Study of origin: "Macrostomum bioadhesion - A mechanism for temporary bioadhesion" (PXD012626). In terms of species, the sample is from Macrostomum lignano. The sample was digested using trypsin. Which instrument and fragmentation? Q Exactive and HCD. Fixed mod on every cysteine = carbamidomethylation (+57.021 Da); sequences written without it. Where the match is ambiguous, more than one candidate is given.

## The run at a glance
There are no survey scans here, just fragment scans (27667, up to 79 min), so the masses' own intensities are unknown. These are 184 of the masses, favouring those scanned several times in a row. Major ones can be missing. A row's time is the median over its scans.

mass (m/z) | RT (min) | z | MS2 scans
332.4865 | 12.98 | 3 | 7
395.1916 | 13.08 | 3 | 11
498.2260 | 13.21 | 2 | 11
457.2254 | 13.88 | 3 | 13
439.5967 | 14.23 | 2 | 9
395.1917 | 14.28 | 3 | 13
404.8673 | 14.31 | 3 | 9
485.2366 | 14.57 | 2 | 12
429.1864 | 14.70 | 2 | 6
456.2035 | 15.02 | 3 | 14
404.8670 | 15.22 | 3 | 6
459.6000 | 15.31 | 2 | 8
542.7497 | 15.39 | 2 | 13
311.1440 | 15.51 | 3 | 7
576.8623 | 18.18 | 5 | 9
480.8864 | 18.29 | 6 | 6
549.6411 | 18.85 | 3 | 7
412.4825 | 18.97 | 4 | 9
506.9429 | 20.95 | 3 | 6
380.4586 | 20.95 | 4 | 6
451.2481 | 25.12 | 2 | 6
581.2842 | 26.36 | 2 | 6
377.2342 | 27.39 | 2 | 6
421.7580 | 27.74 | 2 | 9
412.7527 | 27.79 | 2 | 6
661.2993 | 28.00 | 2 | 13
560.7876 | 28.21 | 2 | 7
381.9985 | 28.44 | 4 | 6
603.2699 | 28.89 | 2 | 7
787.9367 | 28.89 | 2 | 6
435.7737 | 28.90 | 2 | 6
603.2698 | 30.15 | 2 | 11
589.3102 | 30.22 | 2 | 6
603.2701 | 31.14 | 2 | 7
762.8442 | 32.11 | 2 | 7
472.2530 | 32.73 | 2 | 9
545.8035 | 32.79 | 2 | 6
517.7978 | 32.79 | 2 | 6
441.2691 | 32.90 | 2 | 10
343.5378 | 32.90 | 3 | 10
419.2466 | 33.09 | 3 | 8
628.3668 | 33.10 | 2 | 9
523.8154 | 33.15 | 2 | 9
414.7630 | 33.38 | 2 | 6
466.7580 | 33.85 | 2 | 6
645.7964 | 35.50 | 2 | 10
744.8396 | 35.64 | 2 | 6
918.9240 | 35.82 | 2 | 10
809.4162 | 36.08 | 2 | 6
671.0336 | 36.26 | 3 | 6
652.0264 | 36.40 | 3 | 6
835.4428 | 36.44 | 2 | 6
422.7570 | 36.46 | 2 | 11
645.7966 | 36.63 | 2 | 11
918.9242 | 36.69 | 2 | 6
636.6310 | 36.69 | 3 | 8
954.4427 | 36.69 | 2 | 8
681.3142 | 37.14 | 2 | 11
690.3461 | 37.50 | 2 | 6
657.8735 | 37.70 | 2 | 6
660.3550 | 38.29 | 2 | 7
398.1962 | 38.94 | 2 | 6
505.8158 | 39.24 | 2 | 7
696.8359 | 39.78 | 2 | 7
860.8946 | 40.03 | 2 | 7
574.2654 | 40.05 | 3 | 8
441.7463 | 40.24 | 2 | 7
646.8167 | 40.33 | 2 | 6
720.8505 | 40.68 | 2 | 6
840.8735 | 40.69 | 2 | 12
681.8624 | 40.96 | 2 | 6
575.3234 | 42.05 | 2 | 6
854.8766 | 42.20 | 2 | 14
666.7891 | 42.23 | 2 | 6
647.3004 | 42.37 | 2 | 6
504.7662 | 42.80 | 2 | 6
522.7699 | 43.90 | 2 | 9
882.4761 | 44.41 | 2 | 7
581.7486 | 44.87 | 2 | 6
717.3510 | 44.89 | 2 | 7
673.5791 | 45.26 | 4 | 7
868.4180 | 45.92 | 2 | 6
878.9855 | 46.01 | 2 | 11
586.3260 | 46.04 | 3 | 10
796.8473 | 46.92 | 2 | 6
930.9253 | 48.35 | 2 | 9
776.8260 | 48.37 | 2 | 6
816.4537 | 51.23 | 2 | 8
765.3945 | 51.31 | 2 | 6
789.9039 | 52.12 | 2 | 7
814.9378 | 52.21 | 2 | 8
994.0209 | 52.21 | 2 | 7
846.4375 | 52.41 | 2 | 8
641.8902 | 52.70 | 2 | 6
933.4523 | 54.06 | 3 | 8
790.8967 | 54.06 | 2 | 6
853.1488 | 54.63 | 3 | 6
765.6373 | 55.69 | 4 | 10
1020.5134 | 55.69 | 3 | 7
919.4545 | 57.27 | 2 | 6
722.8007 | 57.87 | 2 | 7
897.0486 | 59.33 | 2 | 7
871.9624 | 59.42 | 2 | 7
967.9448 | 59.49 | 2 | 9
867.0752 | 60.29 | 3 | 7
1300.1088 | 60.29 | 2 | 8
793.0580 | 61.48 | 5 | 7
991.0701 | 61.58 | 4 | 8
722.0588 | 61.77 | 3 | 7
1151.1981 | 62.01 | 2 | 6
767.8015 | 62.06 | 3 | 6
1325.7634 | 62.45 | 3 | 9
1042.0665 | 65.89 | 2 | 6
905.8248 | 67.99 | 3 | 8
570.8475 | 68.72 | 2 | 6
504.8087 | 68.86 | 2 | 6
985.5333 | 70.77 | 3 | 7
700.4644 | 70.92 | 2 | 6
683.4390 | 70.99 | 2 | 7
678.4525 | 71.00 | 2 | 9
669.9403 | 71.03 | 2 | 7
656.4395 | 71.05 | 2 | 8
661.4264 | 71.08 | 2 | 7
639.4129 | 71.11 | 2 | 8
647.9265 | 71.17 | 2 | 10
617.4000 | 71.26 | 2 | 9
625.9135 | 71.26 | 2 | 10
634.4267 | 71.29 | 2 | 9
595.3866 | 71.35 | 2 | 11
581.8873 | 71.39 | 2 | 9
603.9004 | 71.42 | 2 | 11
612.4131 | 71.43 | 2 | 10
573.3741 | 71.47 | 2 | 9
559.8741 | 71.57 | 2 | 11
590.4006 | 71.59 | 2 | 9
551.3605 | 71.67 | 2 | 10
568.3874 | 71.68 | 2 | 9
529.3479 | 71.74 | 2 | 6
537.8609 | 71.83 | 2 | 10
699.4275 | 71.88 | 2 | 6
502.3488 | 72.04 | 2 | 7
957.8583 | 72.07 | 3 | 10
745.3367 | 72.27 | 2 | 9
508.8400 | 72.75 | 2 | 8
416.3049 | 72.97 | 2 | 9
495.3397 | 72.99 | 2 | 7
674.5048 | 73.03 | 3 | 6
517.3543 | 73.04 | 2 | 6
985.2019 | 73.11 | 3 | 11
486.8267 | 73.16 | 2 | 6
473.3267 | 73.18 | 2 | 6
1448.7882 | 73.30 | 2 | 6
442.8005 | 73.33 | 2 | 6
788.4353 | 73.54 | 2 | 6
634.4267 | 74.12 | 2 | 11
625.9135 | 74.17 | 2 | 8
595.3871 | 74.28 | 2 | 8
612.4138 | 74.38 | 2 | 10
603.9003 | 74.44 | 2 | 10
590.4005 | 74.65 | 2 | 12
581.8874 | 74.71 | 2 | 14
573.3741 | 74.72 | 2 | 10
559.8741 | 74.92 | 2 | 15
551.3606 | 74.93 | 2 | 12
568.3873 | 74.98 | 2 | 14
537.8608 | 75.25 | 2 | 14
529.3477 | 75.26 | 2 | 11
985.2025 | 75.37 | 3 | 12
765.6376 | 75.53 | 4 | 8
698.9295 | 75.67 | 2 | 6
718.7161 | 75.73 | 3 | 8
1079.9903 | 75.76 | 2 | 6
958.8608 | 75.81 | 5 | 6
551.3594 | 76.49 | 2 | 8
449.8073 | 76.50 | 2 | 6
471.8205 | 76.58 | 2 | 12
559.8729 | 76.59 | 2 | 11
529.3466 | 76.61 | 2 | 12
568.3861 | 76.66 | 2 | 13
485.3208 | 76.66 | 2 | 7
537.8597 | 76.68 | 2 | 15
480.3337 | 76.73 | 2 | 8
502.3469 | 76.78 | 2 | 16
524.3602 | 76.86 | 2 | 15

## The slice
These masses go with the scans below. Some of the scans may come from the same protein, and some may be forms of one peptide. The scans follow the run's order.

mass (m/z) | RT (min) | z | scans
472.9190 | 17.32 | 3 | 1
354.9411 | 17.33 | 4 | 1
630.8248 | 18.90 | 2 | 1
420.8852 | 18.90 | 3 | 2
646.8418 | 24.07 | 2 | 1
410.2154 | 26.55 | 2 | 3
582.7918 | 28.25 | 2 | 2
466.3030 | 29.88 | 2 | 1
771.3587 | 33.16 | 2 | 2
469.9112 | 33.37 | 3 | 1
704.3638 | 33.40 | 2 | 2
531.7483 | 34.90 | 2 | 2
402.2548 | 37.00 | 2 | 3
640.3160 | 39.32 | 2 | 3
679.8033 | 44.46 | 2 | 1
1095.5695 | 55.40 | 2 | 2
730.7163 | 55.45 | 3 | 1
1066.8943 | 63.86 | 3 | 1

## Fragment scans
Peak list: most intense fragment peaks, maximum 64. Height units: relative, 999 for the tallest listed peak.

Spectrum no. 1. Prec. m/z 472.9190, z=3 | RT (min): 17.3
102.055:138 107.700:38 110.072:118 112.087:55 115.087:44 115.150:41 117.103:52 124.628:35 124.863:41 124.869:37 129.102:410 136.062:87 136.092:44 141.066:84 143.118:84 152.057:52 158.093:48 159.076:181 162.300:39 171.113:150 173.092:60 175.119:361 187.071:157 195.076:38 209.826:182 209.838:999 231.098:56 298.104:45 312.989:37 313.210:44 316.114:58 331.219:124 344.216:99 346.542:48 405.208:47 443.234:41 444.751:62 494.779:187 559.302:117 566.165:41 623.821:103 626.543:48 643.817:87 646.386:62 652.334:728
Annotated peaks:
y1 175.119
y2 331.219
y5^2+ 344.216
y8^2+ 494.779
y9^2+ 559.302
y10^2+ 623.821
y11^2+ 652.334
b2 171.113
y1-17 158.093
y2-18 313.210
y3-17 443.234
y11-17^2+ 643.817
a2 143.118
int(GEE-18) 298.104
int(GEE) 316.114
imm. E 102.055
imm. R-17 112.087
Proposed sequence: IGEETAEVKERR
Confidence in the match: 0.99
Protein: Histidine kinase/HSP90-like ATPase domain-containing protein (BOX15_Mlig026879g3, A0A267DA48)

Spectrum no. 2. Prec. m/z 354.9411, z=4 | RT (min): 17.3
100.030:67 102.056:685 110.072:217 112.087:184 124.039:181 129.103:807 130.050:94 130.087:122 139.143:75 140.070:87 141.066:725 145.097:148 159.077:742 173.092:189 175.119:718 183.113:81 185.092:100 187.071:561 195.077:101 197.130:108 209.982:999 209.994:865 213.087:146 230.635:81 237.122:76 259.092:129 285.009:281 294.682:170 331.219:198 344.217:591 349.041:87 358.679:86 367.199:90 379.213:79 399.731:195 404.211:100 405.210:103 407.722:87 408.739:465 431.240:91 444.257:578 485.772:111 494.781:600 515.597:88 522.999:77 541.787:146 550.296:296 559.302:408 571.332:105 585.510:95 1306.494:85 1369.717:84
The same neutral mass as scan 1, at another charge and at about the same time. Recurring here: that scan's y1, y2, y5^2+, y8^2+ and y9^2+.
Annotated peaks:
y1 175.119
y2 331.219
y3^2+ 230.635
y4^2+ 294.682
y5^2+ 344.217
y6^2+ 408.739
y7^2+ 444.257
y8^2+ 494.781
y9^2+ 559.302
y4-17 571.332
y6-18^2+ 399.731
y8-18^2+ 485.772
y9-18^2+ 550.296
imm. E 102.056
imm. R-17 112.087
Proposed sequence: IGEETAEVKERR
Confidence in the match: 0.99
Protein: Histidine kinase/HSP90-like ATPase domain-containing protein (BOX15_Mlig026879g3, A0A267DA48)

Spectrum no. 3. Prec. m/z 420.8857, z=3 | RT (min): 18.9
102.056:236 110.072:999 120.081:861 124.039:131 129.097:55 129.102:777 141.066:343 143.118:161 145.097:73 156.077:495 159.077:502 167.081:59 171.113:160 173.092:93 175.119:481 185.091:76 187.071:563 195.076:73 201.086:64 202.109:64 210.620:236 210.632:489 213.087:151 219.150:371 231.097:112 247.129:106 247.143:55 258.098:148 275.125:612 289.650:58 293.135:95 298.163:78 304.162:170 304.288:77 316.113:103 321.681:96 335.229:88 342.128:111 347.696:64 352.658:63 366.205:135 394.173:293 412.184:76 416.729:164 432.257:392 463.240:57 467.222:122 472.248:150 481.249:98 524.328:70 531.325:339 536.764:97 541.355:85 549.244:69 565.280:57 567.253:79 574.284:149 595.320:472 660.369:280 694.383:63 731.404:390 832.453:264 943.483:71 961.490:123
Relative to scan 1, this peptide measures about 156.10 Da lighter. Shared peaks include scan 1's b2 and y1. Moved by the same mass, divided by the ion's charge: that scan's y8^2+ to 416.729 (y7^2+ here), y9^2+ to 481.249 (y8^2+ here), y11^2+ to 574.284 (y10^2+ here).
Annotated peaks:
y1 175.119
y2 304.162
y3 432.257
y4 531.325
y5 660.369
y6 731.404
y6^2+ 366.205
y7 832.453
y7^2+ 416.729
y8 961.490
y8^2+ 481.249
y10^2+ 574.284
b2 171.113
y5-18^2+ 321.681
y8-18 943.483
y8-18^2+ 472.248
y9-18^2+ 536.764
y10-18^2+ 565.280
a2 143.118
int(GEE) 316.113
imm. E 102.056
Proposed sequence: IGEETAEVKER
Confidence in the match: 0.99
Protein: Histidine kinase/HSP90-like ATPase domain-containing protein (BOX15_Mlig026879g3, A0A267DA48)

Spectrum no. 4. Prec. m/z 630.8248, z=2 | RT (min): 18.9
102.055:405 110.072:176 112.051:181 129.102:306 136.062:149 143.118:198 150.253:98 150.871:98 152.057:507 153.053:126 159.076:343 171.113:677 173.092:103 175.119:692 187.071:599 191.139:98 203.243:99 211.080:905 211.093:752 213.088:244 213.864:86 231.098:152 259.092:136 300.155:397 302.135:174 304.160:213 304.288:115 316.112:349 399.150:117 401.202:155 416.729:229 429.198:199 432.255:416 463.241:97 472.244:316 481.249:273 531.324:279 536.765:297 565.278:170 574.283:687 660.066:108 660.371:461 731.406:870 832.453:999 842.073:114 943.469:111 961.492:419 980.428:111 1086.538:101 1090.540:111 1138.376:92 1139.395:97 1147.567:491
Same neutral mass as scan 3, at another charge and at about the same time. Recurring here: that scan's y4, y5, y6, y7, y7^2+, y8, y8^2+ and y10^2+.
Annotated peaks:
y1 175.119
y2 304.160
y3 432.255
y4 531.324
y5 660.371
y6 731.406
y7 832.453
y7^2+ 416.729
y8 961.492
y8^2+ 481.249
y9 1090.540
y10 1147.567
y10^2+ 574.283
b2 171.113
b3 300.155
b4 429.198
b10 1086.538
y8-18 943.469
y8-18^2+ 472.244
y9-18^2+ 536.765
y10-18^2+ 565.278
a2 143.118
a4 401.202
int(GE-28) 159.076
int(TA) 173.092
int(GE) 187.071
int(ET-18) 213.088
int(ET) 231.098
int(EE) 259.092
int(ETA) 302.135
int(GEE) 316.112
imm. E 102.055
Proposed sequence: IGEETAEVKER
Confidence in the match: 0.99
Protein: Histidine kinase/HSP90-like ATPase domain-containing protein (BOX15_Mlig026879g3, A0A267DA48)

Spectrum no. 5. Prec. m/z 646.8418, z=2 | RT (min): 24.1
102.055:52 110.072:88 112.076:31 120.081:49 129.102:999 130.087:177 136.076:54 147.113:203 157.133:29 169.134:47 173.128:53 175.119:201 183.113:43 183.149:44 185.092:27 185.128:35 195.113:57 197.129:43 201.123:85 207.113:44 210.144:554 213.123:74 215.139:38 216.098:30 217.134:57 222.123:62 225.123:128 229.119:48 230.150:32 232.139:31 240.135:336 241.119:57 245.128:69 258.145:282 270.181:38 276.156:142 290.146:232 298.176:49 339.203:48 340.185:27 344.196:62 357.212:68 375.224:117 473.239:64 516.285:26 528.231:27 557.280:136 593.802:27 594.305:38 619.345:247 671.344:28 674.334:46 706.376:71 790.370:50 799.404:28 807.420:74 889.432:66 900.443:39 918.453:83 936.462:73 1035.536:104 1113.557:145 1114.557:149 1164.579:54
Annotated peaks:
y1 147.113
y2 276.156
y3 375.224
y5 619.345
y6 706.376
y7 807.420
y8 936.462
y9 1035.536
y10 1164.579
b2 258.145
b3 357.212
b6 674.334
b8 918.453
y1-18 129.102
y1-17 130.087
b2-18 240.135
b2-17 241.119
b3-18 339.203
b3-17 340.185
b8-18 900.443
a2 230.150
int(PFV) 344.196
int(PFVE) 473.239
imm. E 102.055
imm. F 120.081
Proposed sequence: KEVETSPFVEK
Confidence in the match: 0.99
Protein: Histidine kinase/HSP90-like ATPase domain-containing protein (BOX15_Mlig026879g3, A0A267DA48)

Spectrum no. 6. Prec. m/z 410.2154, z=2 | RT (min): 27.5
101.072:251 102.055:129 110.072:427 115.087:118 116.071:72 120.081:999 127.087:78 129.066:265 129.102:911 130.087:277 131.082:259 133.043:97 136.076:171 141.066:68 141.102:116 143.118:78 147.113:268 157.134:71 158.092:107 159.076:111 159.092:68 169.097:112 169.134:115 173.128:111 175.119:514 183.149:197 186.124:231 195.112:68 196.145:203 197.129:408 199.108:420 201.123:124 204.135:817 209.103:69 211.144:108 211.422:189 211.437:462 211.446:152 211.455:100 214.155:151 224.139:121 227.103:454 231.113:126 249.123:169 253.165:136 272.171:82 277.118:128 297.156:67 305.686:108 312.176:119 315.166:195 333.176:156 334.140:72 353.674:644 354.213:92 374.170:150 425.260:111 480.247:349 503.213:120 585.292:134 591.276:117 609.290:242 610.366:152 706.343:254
Annotated peaks:
y1 147.113
y2 204.135
y3 333.176
y4 480.247
y5 609.290
y6 706.343
y6^2+ 353.674
b2 211.144
y1-18 129.102
y1-17 130.087
y2-18 186.124
y3-18 315.166
y5-18 591.276
a2 183.149
int(FEG) 334.140
int(PEF) 374.170
int(PEFE) 503.213
imm. E 102.055
imm. F 120.081
Proposed sequence: LPEFEGK
Confidence in the match: 0.99
Protein: Histidine kinase/HSP90-like ATPase domain-containing protein (BOX15_Mlig026879g3, A0A267DA48)

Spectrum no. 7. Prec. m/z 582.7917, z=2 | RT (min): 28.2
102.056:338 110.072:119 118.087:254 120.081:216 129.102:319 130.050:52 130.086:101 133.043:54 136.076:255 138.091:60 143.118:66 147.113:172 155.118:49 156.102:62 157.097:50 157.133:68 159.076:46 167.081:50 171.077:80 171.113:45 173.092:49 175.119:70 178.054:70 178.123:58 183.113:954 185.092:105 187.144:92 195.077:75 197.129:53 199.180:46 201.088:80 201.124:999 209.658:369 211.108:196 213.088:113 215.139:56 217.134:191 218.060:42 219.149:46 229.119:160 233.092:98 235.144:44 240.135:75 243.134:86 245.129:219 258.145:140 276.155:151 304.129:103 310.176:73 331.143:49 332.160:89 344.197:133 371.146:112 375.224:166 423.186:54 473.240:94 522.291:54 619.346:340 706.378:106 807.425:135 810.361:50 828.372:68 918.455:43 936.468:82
Compared with scan 5, this peptide measures about 128.10 Da lighter. Recurring here: scan 5's y1, y2, y3, y5, y6, y7 and y8. Moved by the same mass: that scan's b3 to 229.119 (b2 here).
Annotated peaks:
y1 147.113
y2 276.155
y3 375.224
y4 522.291
y5 619.346
y5^2+ 310.176
y6 706.378
y7 807.425
y8 936.468
b2 229.119
y1-18 129.102
y1-17 130.086
y2-18 258.145
y8-18 918.455
b2-18 211.108
a1 102.056
a2 201.124
int(SPF) 332.160
int(PFV) 344.197
int(PFVE) 473.240
imm. F 120.081
Proposed sequence: EVETSPFVEK
Confidence in the match: 0.99
Protein: Histidine kinase/HSP90-like ATPase domain-containing protein (BOX15_Mlig026879g3, A0A267DA48)

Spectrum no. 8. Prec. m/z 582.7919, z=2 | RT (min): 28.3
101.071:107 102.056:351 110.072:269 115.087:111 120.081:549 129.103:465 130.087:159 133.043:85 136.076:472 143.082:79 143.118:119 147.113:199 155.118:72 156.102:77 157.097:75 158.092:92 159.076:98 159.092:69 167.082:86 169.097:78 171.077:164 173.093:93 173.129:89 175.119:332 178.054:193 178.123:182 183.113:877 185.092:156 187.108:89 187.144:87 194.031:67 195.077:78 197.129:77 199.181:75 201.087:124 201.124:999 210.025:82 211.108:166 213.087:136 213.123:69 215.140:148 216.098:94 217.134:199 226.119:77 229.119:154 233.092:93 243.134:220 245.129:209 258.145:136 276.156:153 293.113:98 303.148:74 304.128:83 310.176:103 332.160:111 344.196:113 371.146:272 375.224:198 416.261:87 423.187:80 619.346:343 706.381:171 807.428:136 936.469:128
The same precursor as scan 7 and at about the same time. Shared peaks include scan 7's y1, y2, y3, y5, y5^2+, y6, y7 and y8.
Annotated peaks:
y1 147.113
y2 276.156
y3 375.224
y5 619.346
y5^2+ 310.176
y6 706.381
y7 807.428
y8 936.469
b2 229.119
y1-18 129.103
y1-17 130.087
y2-18 258.145
b2-18 211.108
a1 102.056
a2 201.124
int(SPF) 332.160
int(PFV) 344.196
imm. F 120.081
Proposed sequence: EVETSPFVEK
Confidence in the match: 0.99
Protein: Histidine kinase/HSP90-like ATPase domain-containing protein (BOX15_Mlig026879g3, A0A267DA48)

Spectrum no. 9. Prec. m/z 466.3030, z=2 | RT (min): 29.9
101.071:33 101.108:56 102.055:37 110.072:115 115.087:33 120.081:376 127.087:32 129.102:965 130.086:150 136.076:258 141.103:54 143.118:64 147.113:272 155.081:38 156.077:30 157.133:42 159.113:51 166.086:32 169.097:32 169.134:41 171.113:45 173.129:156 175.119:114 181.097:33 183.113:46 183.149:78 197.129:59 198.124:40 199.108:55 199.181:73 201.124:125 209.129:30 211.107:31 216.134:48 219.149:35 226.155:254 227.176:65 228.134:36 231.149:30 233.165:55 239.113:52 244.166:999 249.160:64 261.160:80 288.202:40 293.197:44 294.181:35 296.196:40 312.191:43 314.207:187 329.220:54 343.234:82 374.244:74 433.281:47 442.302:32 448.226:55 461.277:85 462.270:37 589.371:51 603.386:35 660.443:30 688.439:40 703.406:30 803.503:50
Annotated peaks:
y1 147.113
y2 244.166
y3 343.234
y5 603.386
y7 803.503
b2 216.134
b3 329.220
b4 442.302
b5 589.371
b6 688.439
y1-18 129.102
y1-17 130.086
y2-18 226.155
b2-18 198.124
b2-17 199.108
b3-17 312.191
a1 101.108
a6 660.443
int(SIL-18) 296.196
int(SIL) 314.207
int(ILF) 374.244
int(SILF) 461.277
imm. F 120.081
Proposed sequence: KSILFVPK
Confidence in the match: 0.99
Protein: Histidine kinase/HSP90-like ATPase domain-containing protein (BOX15_Mlig026879g3, A0A267DA48)

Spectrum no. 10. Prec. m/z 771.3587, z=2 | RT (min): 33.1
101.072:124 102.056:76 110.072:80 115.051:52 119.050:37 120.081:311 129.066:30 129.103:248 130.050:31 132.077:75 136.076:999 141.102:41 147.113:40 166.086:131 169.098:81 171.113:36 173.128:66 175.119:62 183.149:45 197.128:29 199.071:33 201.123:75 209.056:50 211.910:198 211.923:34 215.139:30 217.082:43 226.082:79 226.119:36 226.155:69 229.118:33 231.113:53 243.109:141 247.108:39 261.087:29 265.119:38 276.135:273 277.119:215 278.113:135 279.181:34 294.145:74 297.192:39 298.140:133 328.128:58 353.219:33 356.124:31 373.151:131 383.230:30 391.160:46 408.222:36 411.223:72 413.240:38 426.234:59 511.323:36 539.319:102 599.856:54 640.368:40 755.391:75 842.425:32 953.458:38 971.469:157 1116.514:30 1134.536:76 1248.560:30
Annotated peaks:
y1 166.086
y2 294.145
b2 226.155
b3 297.192
b4 426.234
b5 539.319
b6 640.368
b7 755.391
b8 842.425
b9 971.469
b10 1134.536
y2-18 276.135
y2-17 277.119
y3-17 391.160
b3-18 279.181
b4-18 408.222
b9-18 953.458
b10-18 1116.514
a5 511.323
int(PA-28) 141.102
int(PA) 169.098
int(IT-18) 197.128
int(TD-18) 199.071
int(IT) 215.139
int(TD) 217.082
int(NQ) 243.109
int(YN) 278.113
int(PAE) 298.140
int(PAEI) 411.223
imm. Q 101.072
imm. E 102.056
imm. F 120.081
imm. Y 136.076
Proposed sequence: KPAEITDSEYNQF
Confidence in the match: 0.99
Protein: Histidine kinase/HSP90-like ATPase domain-containing protein (BOX15_Mlig026879g3, A0A267DA48)

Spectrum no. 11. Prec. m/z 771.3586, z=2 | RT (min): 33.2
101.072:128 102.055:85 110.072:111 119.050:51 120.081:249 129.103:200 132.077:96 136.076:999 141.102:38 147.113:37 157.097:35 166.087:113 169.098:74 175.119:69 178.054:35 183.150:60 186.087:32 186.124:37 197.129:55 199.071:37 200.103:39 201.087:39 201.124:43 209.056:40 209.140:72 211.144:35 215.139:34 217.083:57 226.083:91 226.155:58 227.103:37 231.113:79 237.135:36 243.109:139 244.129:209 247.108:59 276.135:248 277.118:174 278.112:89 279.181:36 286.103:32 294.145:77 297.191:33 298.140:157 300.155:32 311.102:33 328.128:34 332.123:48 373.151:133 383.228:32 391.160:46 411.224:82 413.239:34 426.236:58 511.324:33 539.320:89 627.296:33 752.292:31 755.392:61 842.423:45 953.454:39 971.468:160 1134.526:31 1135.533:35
The same precursor as scan 10 and at about the same time. The peaks in common include scan 10's b4, b5, b7, b8, b9, b10, y1 and y2.
Annotated peaks:
y1 166.087
y2 294.145
b2 226.155
b3 297.191
b4 426.236
b5 539.320
b7 755.392
b8 842.423
b9 971.468
b10 1134.526
y2-18 276.135
y2-17 277.118
y3-17 391.160
b3-18 279.181
b9-18 953.454
a5 511.324
int(PA-28) 141.102
int(PA) 169.098
int(IT-18) 197.129
int(TD-18) 199.071
int(AE) 201.087
int(IT) 215.139
int(TD) 217.083
int(NQ) 243.109
int(YN) 278.112
int(PAE) 298.140
int(PAEI) 411.224
int(PAEITD) 627.296
imm. Q 101.072
imm. E 102.055
imm. F 120.081
imm. Y 136.076
b10 13C 1135.533
Proposed sequence: KPAEITDSEYNQF
Confidence in the match: 0.99
Protein: Histidine kinase/HSP90-like ATPase domain-containing protein (BOX15_Mlig026879g3, A0A267DA48)

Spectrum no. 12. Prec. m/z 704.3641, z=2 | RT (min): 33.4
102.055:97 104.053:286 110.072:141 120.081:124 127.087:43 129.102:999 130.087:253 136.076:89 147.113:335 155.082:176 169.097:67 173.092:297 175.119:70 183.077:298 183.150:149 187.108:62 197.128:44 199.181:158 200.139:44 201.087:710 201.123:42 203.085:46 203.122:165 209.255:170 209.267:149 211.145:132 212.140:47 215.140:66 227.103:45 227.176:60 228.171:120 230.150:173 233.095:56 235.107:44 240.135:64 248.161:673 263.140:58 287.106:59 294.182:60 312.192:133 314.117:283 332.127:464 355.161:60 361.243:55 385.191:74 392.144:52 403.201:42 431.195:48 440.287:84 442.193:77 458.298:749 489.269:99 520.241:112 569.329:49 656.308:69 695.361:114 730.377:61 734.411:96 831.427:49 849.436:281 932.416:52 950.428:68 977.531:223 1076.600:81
Annotated peaks:
y1 147.113
y2 248.161
y3 361.243
y4 458.298
y6 734.411
y7 849.436
y8 977.531
y8^2+ 489.269
y9 1076.600
b2 201.087
b3 332.127
b4 431.195
b8 950.428
y1-18 129.102
y1-17 130.087
y2-18 230.150
y4-18 440.287
y5-18 569.329
y7-18 831.427
b2-18 183.077
b3-18 314.117
b6-18 656.308
b8-18 932.416
a1 102.055
a2 173.092
a4 403.201
p-18^2+ 695.361
int(PL-28) 183.150
int(LT-18) 197.128
int(AM) 203.085
int(PL) 211.145
int(LT) 215.140
int(EP) 227.103
int(VK) 228.171
int(PLT-18) 294.182
int(PLT) 312.192
int(DFE) 392.144
int(KDFE) 520.241
imm. M 104.053
imm. F 120.081
Proposed sequence: EAMVKDFEPLTK
Confidence in the match: 0.99
Protein: Histidine kinase/HSP90-like ATPase domain-containing protein (BOX15_Mlig026879g3, A0A267DA48)

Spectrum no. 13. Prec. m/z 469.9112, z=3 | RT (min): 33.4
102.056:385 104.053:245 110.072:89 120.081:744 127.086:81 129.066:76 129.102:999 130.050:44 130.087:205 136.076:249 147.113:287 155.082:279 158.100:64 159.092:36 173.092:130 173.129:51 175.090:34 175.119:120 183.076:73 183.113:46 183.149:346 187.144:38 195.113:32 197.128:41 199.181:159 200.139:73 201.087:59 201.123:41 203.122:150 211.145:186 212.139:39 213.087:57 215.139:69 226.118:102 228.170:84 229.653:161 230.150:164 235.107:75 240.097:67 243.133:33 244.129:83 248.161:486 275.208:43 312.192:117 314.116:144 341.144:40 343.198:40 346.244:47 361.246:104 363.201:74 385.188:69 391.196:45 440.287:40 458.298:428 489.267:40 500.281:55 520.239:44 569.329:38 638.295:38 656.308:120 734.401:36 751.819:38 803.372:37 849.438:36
The same neutral mass as scan 12, in a different charge state and at about the same time. Recurring here: scan 12's b2, y1, y2, y3, y4, y6, y7 and y8^2+.
Annotated peaks:
y1 147.113
y2 248.161
y3 361.246
y4 458.298
y4^2+ 229.653
y6 734.401
y7 849.438
y8^2+ 489.267
b2 201.087
y1-18 129.102
y1-17 130.087
y2-18 230.150
y4-18 440.287
y5-18 569.329
b2-18 183.076
b3-18 314.116
b6-18 656.308
b7-18 803.372
a1 102.056
a2 173.092
int(PL-28) 183.149
int(LT-28) 187.144
int(LT-18) 197.128
int(PL) 211.145
int(LT) 215.139
int(VK) 228.170
int(KD) 244.129
int(PLT) 312.192
int(VKD) 343.198
int(KDF) 391.196
int(KDFE) 520.239
imm. M 104.053
imm. F 120.081
Proposed sequence: EAMVKDFEPLTK
Confidence in the match: 0.99
Protein: Histidine kinase/HSP90-like ATPase domain-containing protein (BOX15_Mlig026879g3, A0A267DA48)

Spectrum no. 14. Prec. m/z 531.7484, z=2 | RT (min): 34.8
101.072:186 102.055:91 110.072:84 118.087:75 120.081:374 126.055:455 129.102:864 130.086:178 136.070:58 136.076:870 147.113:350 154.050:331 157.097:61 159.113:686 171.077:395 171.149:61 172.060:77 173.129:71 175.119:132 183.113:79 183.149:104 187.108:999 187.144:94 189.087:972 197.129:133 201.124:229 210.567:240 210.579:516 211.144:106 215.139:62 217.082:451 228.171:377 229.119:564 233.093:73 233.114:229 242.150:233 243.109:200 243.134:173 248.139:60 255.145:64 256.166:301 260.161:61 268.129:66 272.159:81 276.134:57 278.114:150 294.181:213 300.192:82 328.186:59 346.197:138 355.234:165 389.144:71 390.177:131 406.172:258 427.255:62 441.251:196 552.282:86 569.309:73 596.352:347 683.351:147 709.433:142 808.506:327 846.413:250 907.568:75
Annotated peaks:
y1 147.113
y2 294.181
y3 441.251
y4 569.309
y5 683.351
y6 846.413
b2 217.082
y1-18 129.102
y1-17 130.086
y4-17 552.282
a2 189.087
int(NQF) 390.177
int(YNQ) 406.172
imm. Q 101.072
imm. E 102.055
imm. F 120.081
imm. Y 136.076
Proposed sequence: SEYNQFFK
Confidence in the match: 0.99
Protein: Histidine kinase/HSP90-like ATPase domain-containing protein (BOX15_Mlig026879g3, A0A267DA48)

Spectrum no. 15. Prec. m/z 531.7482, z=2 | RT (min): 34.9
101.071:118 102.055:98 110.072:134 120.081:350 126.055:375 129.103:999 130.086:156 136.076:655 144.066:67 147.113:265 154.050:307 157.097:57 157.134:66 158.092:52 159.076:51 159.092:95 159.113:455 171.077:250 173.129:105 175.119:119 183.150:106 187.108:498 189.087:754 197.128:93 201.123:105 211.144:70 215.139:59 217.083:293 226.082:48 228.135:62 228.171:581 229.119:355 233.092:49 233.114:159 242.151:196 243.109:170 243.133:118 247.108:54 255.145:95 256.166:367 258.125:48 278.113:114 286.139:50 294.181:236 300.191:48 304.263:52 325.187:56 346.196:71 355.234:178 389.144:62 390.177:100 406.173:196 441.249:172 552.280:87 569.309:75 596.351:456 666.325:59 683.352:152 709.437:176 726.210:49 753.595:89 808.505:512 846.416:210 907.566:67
The same precursor as scan 14 and at about the same time. Shared peaks include scan 14's b2, y1, y2, y3, y4, y5 and y6.
Annotated peaks:
y1 147.113
y2 294.181
y3 441.249
y4 569.309
y5 683.352
y6 846.416
b2 217.083
y1-18 129.103
y1-17 130.086
y4-17 552.280
y5-17 666.325
a2 189.087
int(NQF) 390.177
int(YNQ) 406.173
imm. Q 101.071
imm. E 102.055
imm. F 120.081
imm. Y 136.076
Proposed sequence: SEYNQFFK
Confidence in the match: 0.99
Protein: Histidine kinase/HSP90-like ATPase domain-containing protein (BOX15_Mlig026879g3, A0A267DA48)

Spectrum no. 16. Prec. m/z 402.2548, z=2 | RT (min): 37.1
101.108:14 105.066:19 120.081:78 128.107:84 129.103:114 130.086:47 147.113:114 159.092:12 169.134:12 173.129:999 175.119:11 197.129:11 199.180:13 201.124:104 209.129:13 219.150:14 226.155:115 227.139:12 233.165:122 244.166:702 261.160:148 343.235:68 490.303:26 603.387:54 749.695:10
Relative to scan 9, this peptide measures about 128.10 Da lighter. Shared peaks include that scan's y1, y2, y3 and y5. Moved by the same mass: scan 9's b3 to 201.124 (b2 here).
Annotated peaks:
y1 147.113
y2 244.166
y3 343.235
y4 490.303
y5 603.387
b2 201.124
y1-18 129.103
y1-17 130.086
y2-18 226.155
y2-17 227.139
a2 173.129
int(VP-28) 169.134
int(VP) 197.129
int(LF-28) 233.165
int(LF) 261.160
imm. K 101.108
imm. F 120.081
Proposed sequence: SILFVPK
Confidence in the match: 0.99
Protein: Histidine kinase/HSP90-like ATPase domain-containing protein (BOX15_Mlig026879g3, A0A267DA48)

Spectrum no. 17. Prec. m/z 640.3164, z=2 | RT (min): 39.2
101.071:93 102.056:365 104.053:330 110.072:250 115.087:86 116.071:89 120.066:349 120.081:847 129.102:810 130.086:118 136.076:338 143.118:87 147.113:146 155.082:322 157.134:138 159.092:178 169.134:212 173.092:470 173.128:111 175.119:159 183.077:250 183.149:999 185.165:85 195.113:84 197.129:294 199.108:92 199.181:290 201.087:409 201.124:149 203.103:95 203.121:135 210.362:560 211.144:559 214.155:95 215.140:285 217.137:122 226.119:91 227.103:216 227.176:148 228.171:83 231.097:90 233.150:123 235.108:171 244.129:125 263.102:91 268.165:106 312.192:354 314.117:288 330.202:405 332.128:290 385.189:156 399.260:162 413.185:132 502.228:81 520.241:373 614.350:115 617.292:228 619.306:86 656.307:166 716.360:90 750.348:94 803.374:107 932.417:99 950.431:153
Relative to scan 13, the neutral mass is about 128.09 Da lighter. The peaks in common include that scan's b2. Shifted by that mass: scan 13's y2 to 120.066 (y1 here), y3 to 233.150 (y2 here), y4 to 330.202 (y3 here).
Annotated peaks:
y1 120.066
y2 233.150
y3 330.202
b2 201.087
b3 332.128
b8 950.431
y2-18 215.140
y3-18 312.192
b2-18 183.077
b3-18 314.117
b4-18 413.185
b6-18 656.307
b7-18 803.374
b8-18 932.417
a1 102.056
a2 173.092
int(KDFE) 520.241
imm. M 104.053
imm. F 120.081
Proposed sequence: EAMVKDFEPLT
Confidence in the match: 0.99
Protein: Histidine kinase/HSP90-like ATPase domain-containing protein (BOX15_Mlig026879g3, A0A267DA48)

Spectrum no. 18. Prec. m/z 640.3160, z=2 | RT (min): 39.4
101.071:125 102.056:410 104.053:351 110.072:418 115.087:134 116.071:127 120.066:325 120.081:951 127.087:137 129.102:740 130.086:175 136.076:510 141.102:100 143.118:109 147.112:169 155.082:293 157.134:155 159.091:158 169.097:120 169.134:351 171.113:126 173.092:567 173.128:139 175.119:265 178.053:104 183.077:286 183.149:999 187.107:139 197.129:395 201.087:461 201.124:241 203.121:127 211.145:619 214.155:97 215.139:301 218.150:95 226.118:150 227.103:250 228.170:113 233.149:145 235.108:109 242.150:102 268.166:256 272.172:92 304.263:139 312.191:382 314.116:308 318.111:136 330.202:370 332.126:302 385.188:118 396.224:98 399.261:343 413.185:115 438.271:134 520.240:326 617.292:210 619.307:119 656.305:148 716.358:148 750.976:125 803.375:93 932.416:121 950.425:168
Same precursor as scan 17 and at about the same time. The peaks in common include that scan's b2, b3, b8, y1, y2 and y3.
Annotated peaks:
y1 120.066
y2 233.149
y3 330.202
b2 201.087
b3 332.126
b8 950.425
y2-18 215.139
y3-18 312.191
b2-18 183.077
b3-18 314.116
b4-18 413.185
b6-18 656.305
b7-18 803.375
b8-18 932.416
a1 102.056
a2 173.092
int(KDFE) 520.240
imm. M 104.053
imm. F 120.081
Proposed sequence: EAMVKDFEPLT
Confidence in the match: 0.99
Protein: Histidine kinase/HSP90-like ATPase domain-containing protein (BOX15_Mlig026879g3, A0A267DA48)

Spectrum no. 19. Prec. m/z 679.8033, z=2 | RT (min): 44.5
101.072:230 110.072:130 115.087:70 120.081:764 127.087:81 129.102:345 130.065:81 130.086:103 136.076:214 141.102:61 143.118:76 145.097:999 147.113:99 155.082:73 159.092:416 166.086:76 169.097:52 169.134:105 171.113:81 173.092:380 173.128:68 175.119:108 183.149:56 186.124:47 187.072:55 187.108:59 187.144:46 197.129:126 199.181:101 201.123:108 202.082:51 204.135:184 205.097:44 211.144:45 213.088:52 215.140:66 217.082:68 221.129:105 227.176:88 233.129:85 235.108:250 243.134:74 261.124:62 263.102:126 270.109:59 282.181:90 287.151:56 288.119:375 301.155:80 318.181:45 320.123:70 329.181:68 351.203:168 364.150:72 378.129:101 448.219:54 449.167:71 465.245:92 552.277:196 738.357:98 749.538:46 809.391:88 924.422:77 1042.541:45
Annotated peaks:
y1 147.113
y2 204.135
y3 351.203
y4 465.245
y5 552.277
y6 738.357
y7 809.391
y8 924.422
b2 173.092
b3 288.119
y1-18 129.102
y1-17 130.086
y2-18 186.124
y2-17 187.108
y4-17 448.219
b2-18 155.082
b3-18 270.109
a2 145.097
int(AD) 187.072
int(SN) 202.082
int(FG) 205.097
int(DF-28) 235.108
int(DF) 263.102
int(DFD) 378.129
int(ADFD) 449.167
imm. F 120.081
imm. W 159.092
Proposed sequence: TADFDAWSNFGK
Confidence in the match: 0.99
Protein: Histidine kinase/HSP90-like ATPase domain-containing protein (BOX15_Mlig026879g3, A0A267DA48)

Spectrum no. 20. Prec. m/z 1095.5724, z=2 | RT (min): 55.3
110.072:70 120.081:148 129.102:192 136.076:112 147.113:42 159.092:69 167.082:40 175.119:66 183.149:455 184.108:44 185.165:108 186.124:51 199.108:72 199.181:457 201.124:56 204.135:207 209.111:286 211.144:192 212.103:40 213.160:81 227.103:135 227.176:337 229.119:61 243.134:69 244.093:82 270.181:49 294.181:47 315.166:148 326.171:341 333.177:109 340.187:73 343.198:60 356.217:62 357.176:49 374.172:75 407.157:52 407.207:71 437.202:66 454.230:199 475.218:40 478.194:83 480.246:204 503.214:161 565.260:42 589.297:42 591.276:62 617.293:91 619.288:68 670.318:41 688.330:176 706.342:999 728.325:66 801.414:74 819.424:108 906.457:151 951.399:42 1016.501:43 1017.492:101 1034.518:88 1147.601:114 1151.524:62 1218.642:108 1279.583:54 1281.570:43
Relative to scan 6, this peptide measures about 1370.71 Da heavier. Recurring here: scan 6's y1, y2, y3, y4 and y6.
Annotated peaks:
y1 147.113
y2 204.135
y3 333.177
y4 480.246
y6 706.342
y7 819.424
y8 906.457
y9 1034.518
y10 1147.601
y11 1218.642
b2 227.176
b3 356.217
y1-18 129.102
y2-18 186.124
y3-18 315.166
y5-18 591.276
y6-18 688.330
y7-18 801.414
y9-18 1016.501
y9-17 1017.492
a2 199.181
int(PI-28) 183.149
int(EP-28) 199.108
int(SL) 201.124
int(PI) 211.144
int(EP) 227.103
int(ID) 229.119
int(LE) 243.134
int(DQ) 244.093
int(PID) 326.171
int(LEP) 340.187
int(IDQ) 357.176
int(PEF) 374.172
int(DQY) 407.157
int(PIDQ) 454.230
int(DQYA) 478.194
int(PEFE) 503.214
int(PIDQY) 617.293
imm. F 120.081
imm. Y 136.076
Proposed sequence: LLEPIDQYAIQSLPEFEGK
Confidence in the match: 0.99
Protein: Histidine kinase/HSP90-like ATPase domain-containing protein (BOX15_Mlig026879g3, A0A267DA48)

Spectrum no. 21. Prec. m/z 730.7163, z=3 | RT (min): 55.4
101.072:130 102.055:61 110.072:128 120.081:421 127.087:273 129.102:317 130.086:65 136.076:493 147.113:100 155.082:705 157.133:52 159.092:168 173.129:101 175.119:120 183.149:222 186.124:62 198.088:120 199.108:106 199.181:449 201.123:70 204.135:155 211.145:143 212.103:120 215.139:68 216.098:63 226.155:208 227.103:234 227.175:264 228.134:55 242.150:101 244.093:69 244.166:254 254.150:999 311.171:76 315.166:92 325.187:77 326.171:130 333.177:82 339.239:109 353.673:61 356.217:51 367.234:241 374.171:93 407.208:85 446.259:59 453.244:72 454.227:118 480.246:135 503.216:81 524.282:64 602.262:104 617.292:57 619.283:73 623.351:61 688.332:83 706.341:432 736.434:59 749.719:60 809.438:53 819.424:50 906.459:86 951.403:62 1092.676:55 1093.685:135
The same neutral mass as scan 20, at another charge and at about the same time. The peaks in common include scan 20's b3, y1, y2, y3, y4, y6, y7 and y8.
Annotated peaks:
y1 147.113
y2 204.135
y3 333.177
y4 480.246
y6 706.341
y6^2+ 353.673
y7 819.424
y8 906.459
b2 227.175
b3 356.217
b7 809.438
y1-18 129.102
y1-17 130.086
y2-18 186.124
y3-18 315.166
y6-18 688.332
a2 199.181
int(PID) 326.171
int(PEF) 374.171
int(PIDQ) 454.227
int(PEFE) 503.216
int(PIDQY) 617.292
imm. Q 101.072
imm. E 102.055
imm. F 120.081
imm. Y 136.076
Proposed sequence: LLEPIDQYAIQSLPEFEGK
Confidence in the match: 0.99
Protein: Histidine kinase/HSP90-like ATPase domain-containing protein (BOX15_Mlig026879g3, A0A267DA48)

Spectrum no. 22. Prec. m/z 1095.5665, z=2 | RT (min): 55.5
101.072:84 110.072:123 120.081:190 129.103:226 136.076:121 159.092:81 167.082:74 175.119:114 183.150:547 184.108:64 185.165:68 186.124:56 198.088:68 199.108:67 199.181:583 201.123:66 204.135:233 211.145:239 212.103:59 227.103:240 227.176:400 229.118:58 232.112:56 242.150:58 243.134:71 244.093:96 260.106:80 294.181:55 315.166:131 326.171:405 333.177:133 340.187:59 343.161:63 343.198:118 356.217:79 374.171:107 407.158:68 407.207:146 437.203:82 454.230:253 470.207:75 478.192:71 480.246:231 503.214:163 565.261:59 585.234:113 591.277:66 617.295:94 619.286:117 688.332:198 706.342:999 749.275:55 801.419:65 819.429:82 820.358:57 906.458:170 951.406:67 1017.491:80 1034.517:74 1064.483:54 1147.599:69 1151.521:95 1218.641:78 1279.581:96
The same neutral mass as scan 21, at another charge and at about the same time. Recurring here: scan 21's b2, b3, y2, y3, y4, y6, y7 and y8.
Annotated peaks:
y2 204.135
y3 333.177
y4 480.246
y6 706.342
y7 819.429
y8 906.458
y9 1034.517
y10 1147.599
y11 1218.641
b2 227.176
b3 356.217
y1-18 129.103
y2-18 186.124
y3-18 315.166
y5-18 591.277
y6-18 688.332
y7-18 801.419
y9-17 1017.491
a2 199.181
int(PI-28) 183.150
int(EP-28) 199.108
int(SL) 201.123
int(PI) 211.145
int(EP) 227.103
int(ID) 229.118
int(IQ) 242.150
int(LE) 243.134
int(DQ) 244.093
int(PID) 326.171
int(LEP) 340.187
int(PEF) 374.171
int(DQY) 407.158
int(PIDQ) 454.230
int(DQYA) 478.192
int(PEFE) 503.214
int(PIDQY) 617.295
imm. Q 101.072
imm. F 120.081
imm. Y 136.076
Proposed sequence: LLEPIDQYAIQSLPEFEGK
Confidence in the match: 0.99
Protein: Histidine kinase/HSP90-like ATPase domain-containing protein (BOX15_Mlig026879g3, A0A267DA48)

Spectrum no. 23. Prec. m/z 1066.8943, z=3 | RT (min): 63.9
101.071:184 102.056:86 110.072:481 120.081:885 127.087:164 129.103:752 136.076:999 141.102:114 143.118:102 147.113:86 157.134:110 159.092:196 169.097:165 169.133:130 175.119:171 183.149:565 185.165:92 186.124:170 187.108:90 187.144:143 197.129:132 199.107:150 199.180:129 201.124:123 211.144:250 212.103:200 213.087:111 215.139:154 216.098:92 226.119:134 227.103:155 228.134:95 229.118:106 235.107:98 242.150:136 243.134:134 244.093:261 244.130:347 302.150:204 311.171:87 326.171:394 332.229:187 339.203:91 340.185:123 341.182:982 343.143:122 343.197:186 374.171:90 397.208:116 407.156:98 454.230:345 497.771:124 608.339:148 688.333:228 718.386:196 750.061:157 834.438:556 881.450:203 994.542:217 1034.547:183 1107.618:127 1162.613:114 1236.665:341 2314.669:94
Annotated peaks:
y1 147.113
y3 332.229
y5 608.339
y7 834.438
y9 1034.547
y10 1162.613
b6 718.386
b7 881.450
b8 994.542
b8^2+ 497.771
b9 1107.618
b10 1236.665
y1-18 129.103
int(PID) 326.171
int(LEP) 340.185
int(PEF) 374.171
int(DQY) 407.156
int(PIDQ) 454.230
int(PIDQYA) 688.333
imm. Q 101.071
imm. E 102.056
imm. F 120.081
imm. Y 136.076
Proposed sequence: RGYEVLYLLEPIDQYAIQSLPEFEGKK
Confidence in the match: 0.90
Protein: Histidine kinase/HSP90-like ATPase domain-containing protein (BOX15_Mlig026879g3, A0A267DA48)

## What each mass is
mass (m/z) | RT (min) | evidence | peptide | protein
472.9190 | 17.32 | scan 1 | IGEETAEVKERR | Histidine kinase/HSP90-like ATPase domain-containing protein (A0A267DA48)
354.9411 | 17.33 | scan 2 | IGEETAEVKERR | Histidine kinase/HSP90-like ATPase domain-containing protein (A0A267DA48)
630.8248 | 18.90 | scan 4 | IGEETAEVKER | Histidine kinase/HSP90-like ATPase domain-containing protein (A0A267DA48)
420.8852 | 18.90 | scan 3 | IGEETAEVKER | Histidine kinase/HSP90-like ATPase domain-containing protein (A0A267DA48)
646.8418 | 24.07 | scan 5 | KEVETSPFVEK | Histidine kinase/HSP90-like ATPase domain-containing protein (A0A267DA48)
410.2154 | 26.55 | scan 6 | LPEFEGK | Histidine kinase/HSP90-like ATPase domain-containing protein (A0A267DA48)
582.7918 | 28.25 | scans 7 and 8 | EVETSPFVEK | Histidine kinase/HSP90-like ATPase domain-containing protein (A0A267DA48)
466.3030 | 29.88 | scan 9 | KSILFVPK | Histidine kinase/HSP90-like ATPase domain-containing protein (A0A267DA48)
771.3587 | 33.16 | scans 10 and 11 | KPAEITDSEYNQF | Histidine kinase/HSP90-like ATPase domain-containing protein (A0A267DA48)
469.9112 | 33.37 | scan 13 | EAMVKDFEPLTK | Histidine kinase/HSP90-like ATPase domain-containing protein (A0A267DA48)
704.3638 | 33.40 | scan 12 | EAMVKDFEPLTK | Histidine kinase/HSP90-like ATPase domain-containing protein (A0A267DA48)
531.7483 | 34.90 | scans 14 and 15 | SEYNQFFK | Histidine kinase/HSP90-like ATPase domain-containing protein (A0A267DA48)
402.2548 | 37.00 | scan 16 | SILFVPK | Histidine kinase/HSP90-like ATPase domain-containing protein (A0A267DA48)
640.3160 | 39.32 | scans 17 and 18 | EAMVKDFEPLT | Histidine kinase/HSP90-like ATPase domain-containing protein (A0A267DA48)
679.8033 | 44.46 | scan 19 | TADFDAWSNFGK | Histidine kinase/HSP90-like ATPase domain-containing protein (A0A267DA48)
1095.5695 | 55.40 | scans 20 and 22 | LLEPIDQYAIQSLPEFEGK | Histidine kinase/HSP90-like ATPase domain-containing protein (A0A267DA48)
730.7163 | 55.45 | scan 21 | LLEPIDQYAIQSLPEFEGK | Histidine kinase/HSP90-like ATPase domain-containing protein (A0A267DA48)
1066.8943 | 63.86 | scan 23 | RGYEVLYLLEPIDQYAIQSLPEFEGKK | Histidine kinase/HSP90-like ATPase domain-containing protein (A0A267DA48)

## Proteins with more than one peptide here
- Scans 1, 2, 3, 4, 5, 6, 7, 8, 9, 10, 11, 12, 13, 14, 15, 16, 17, 18, 19, 20, 21, 22 and 23: 14 peptides of Histidine kinase/HSP90-like ATPase domain-containing protein (BOX15_Mlig026879g3, A0A267DA48). These scans cover residues 347-361, 385-404, 546-556, 560-586 and 597-620 of its 786 residues.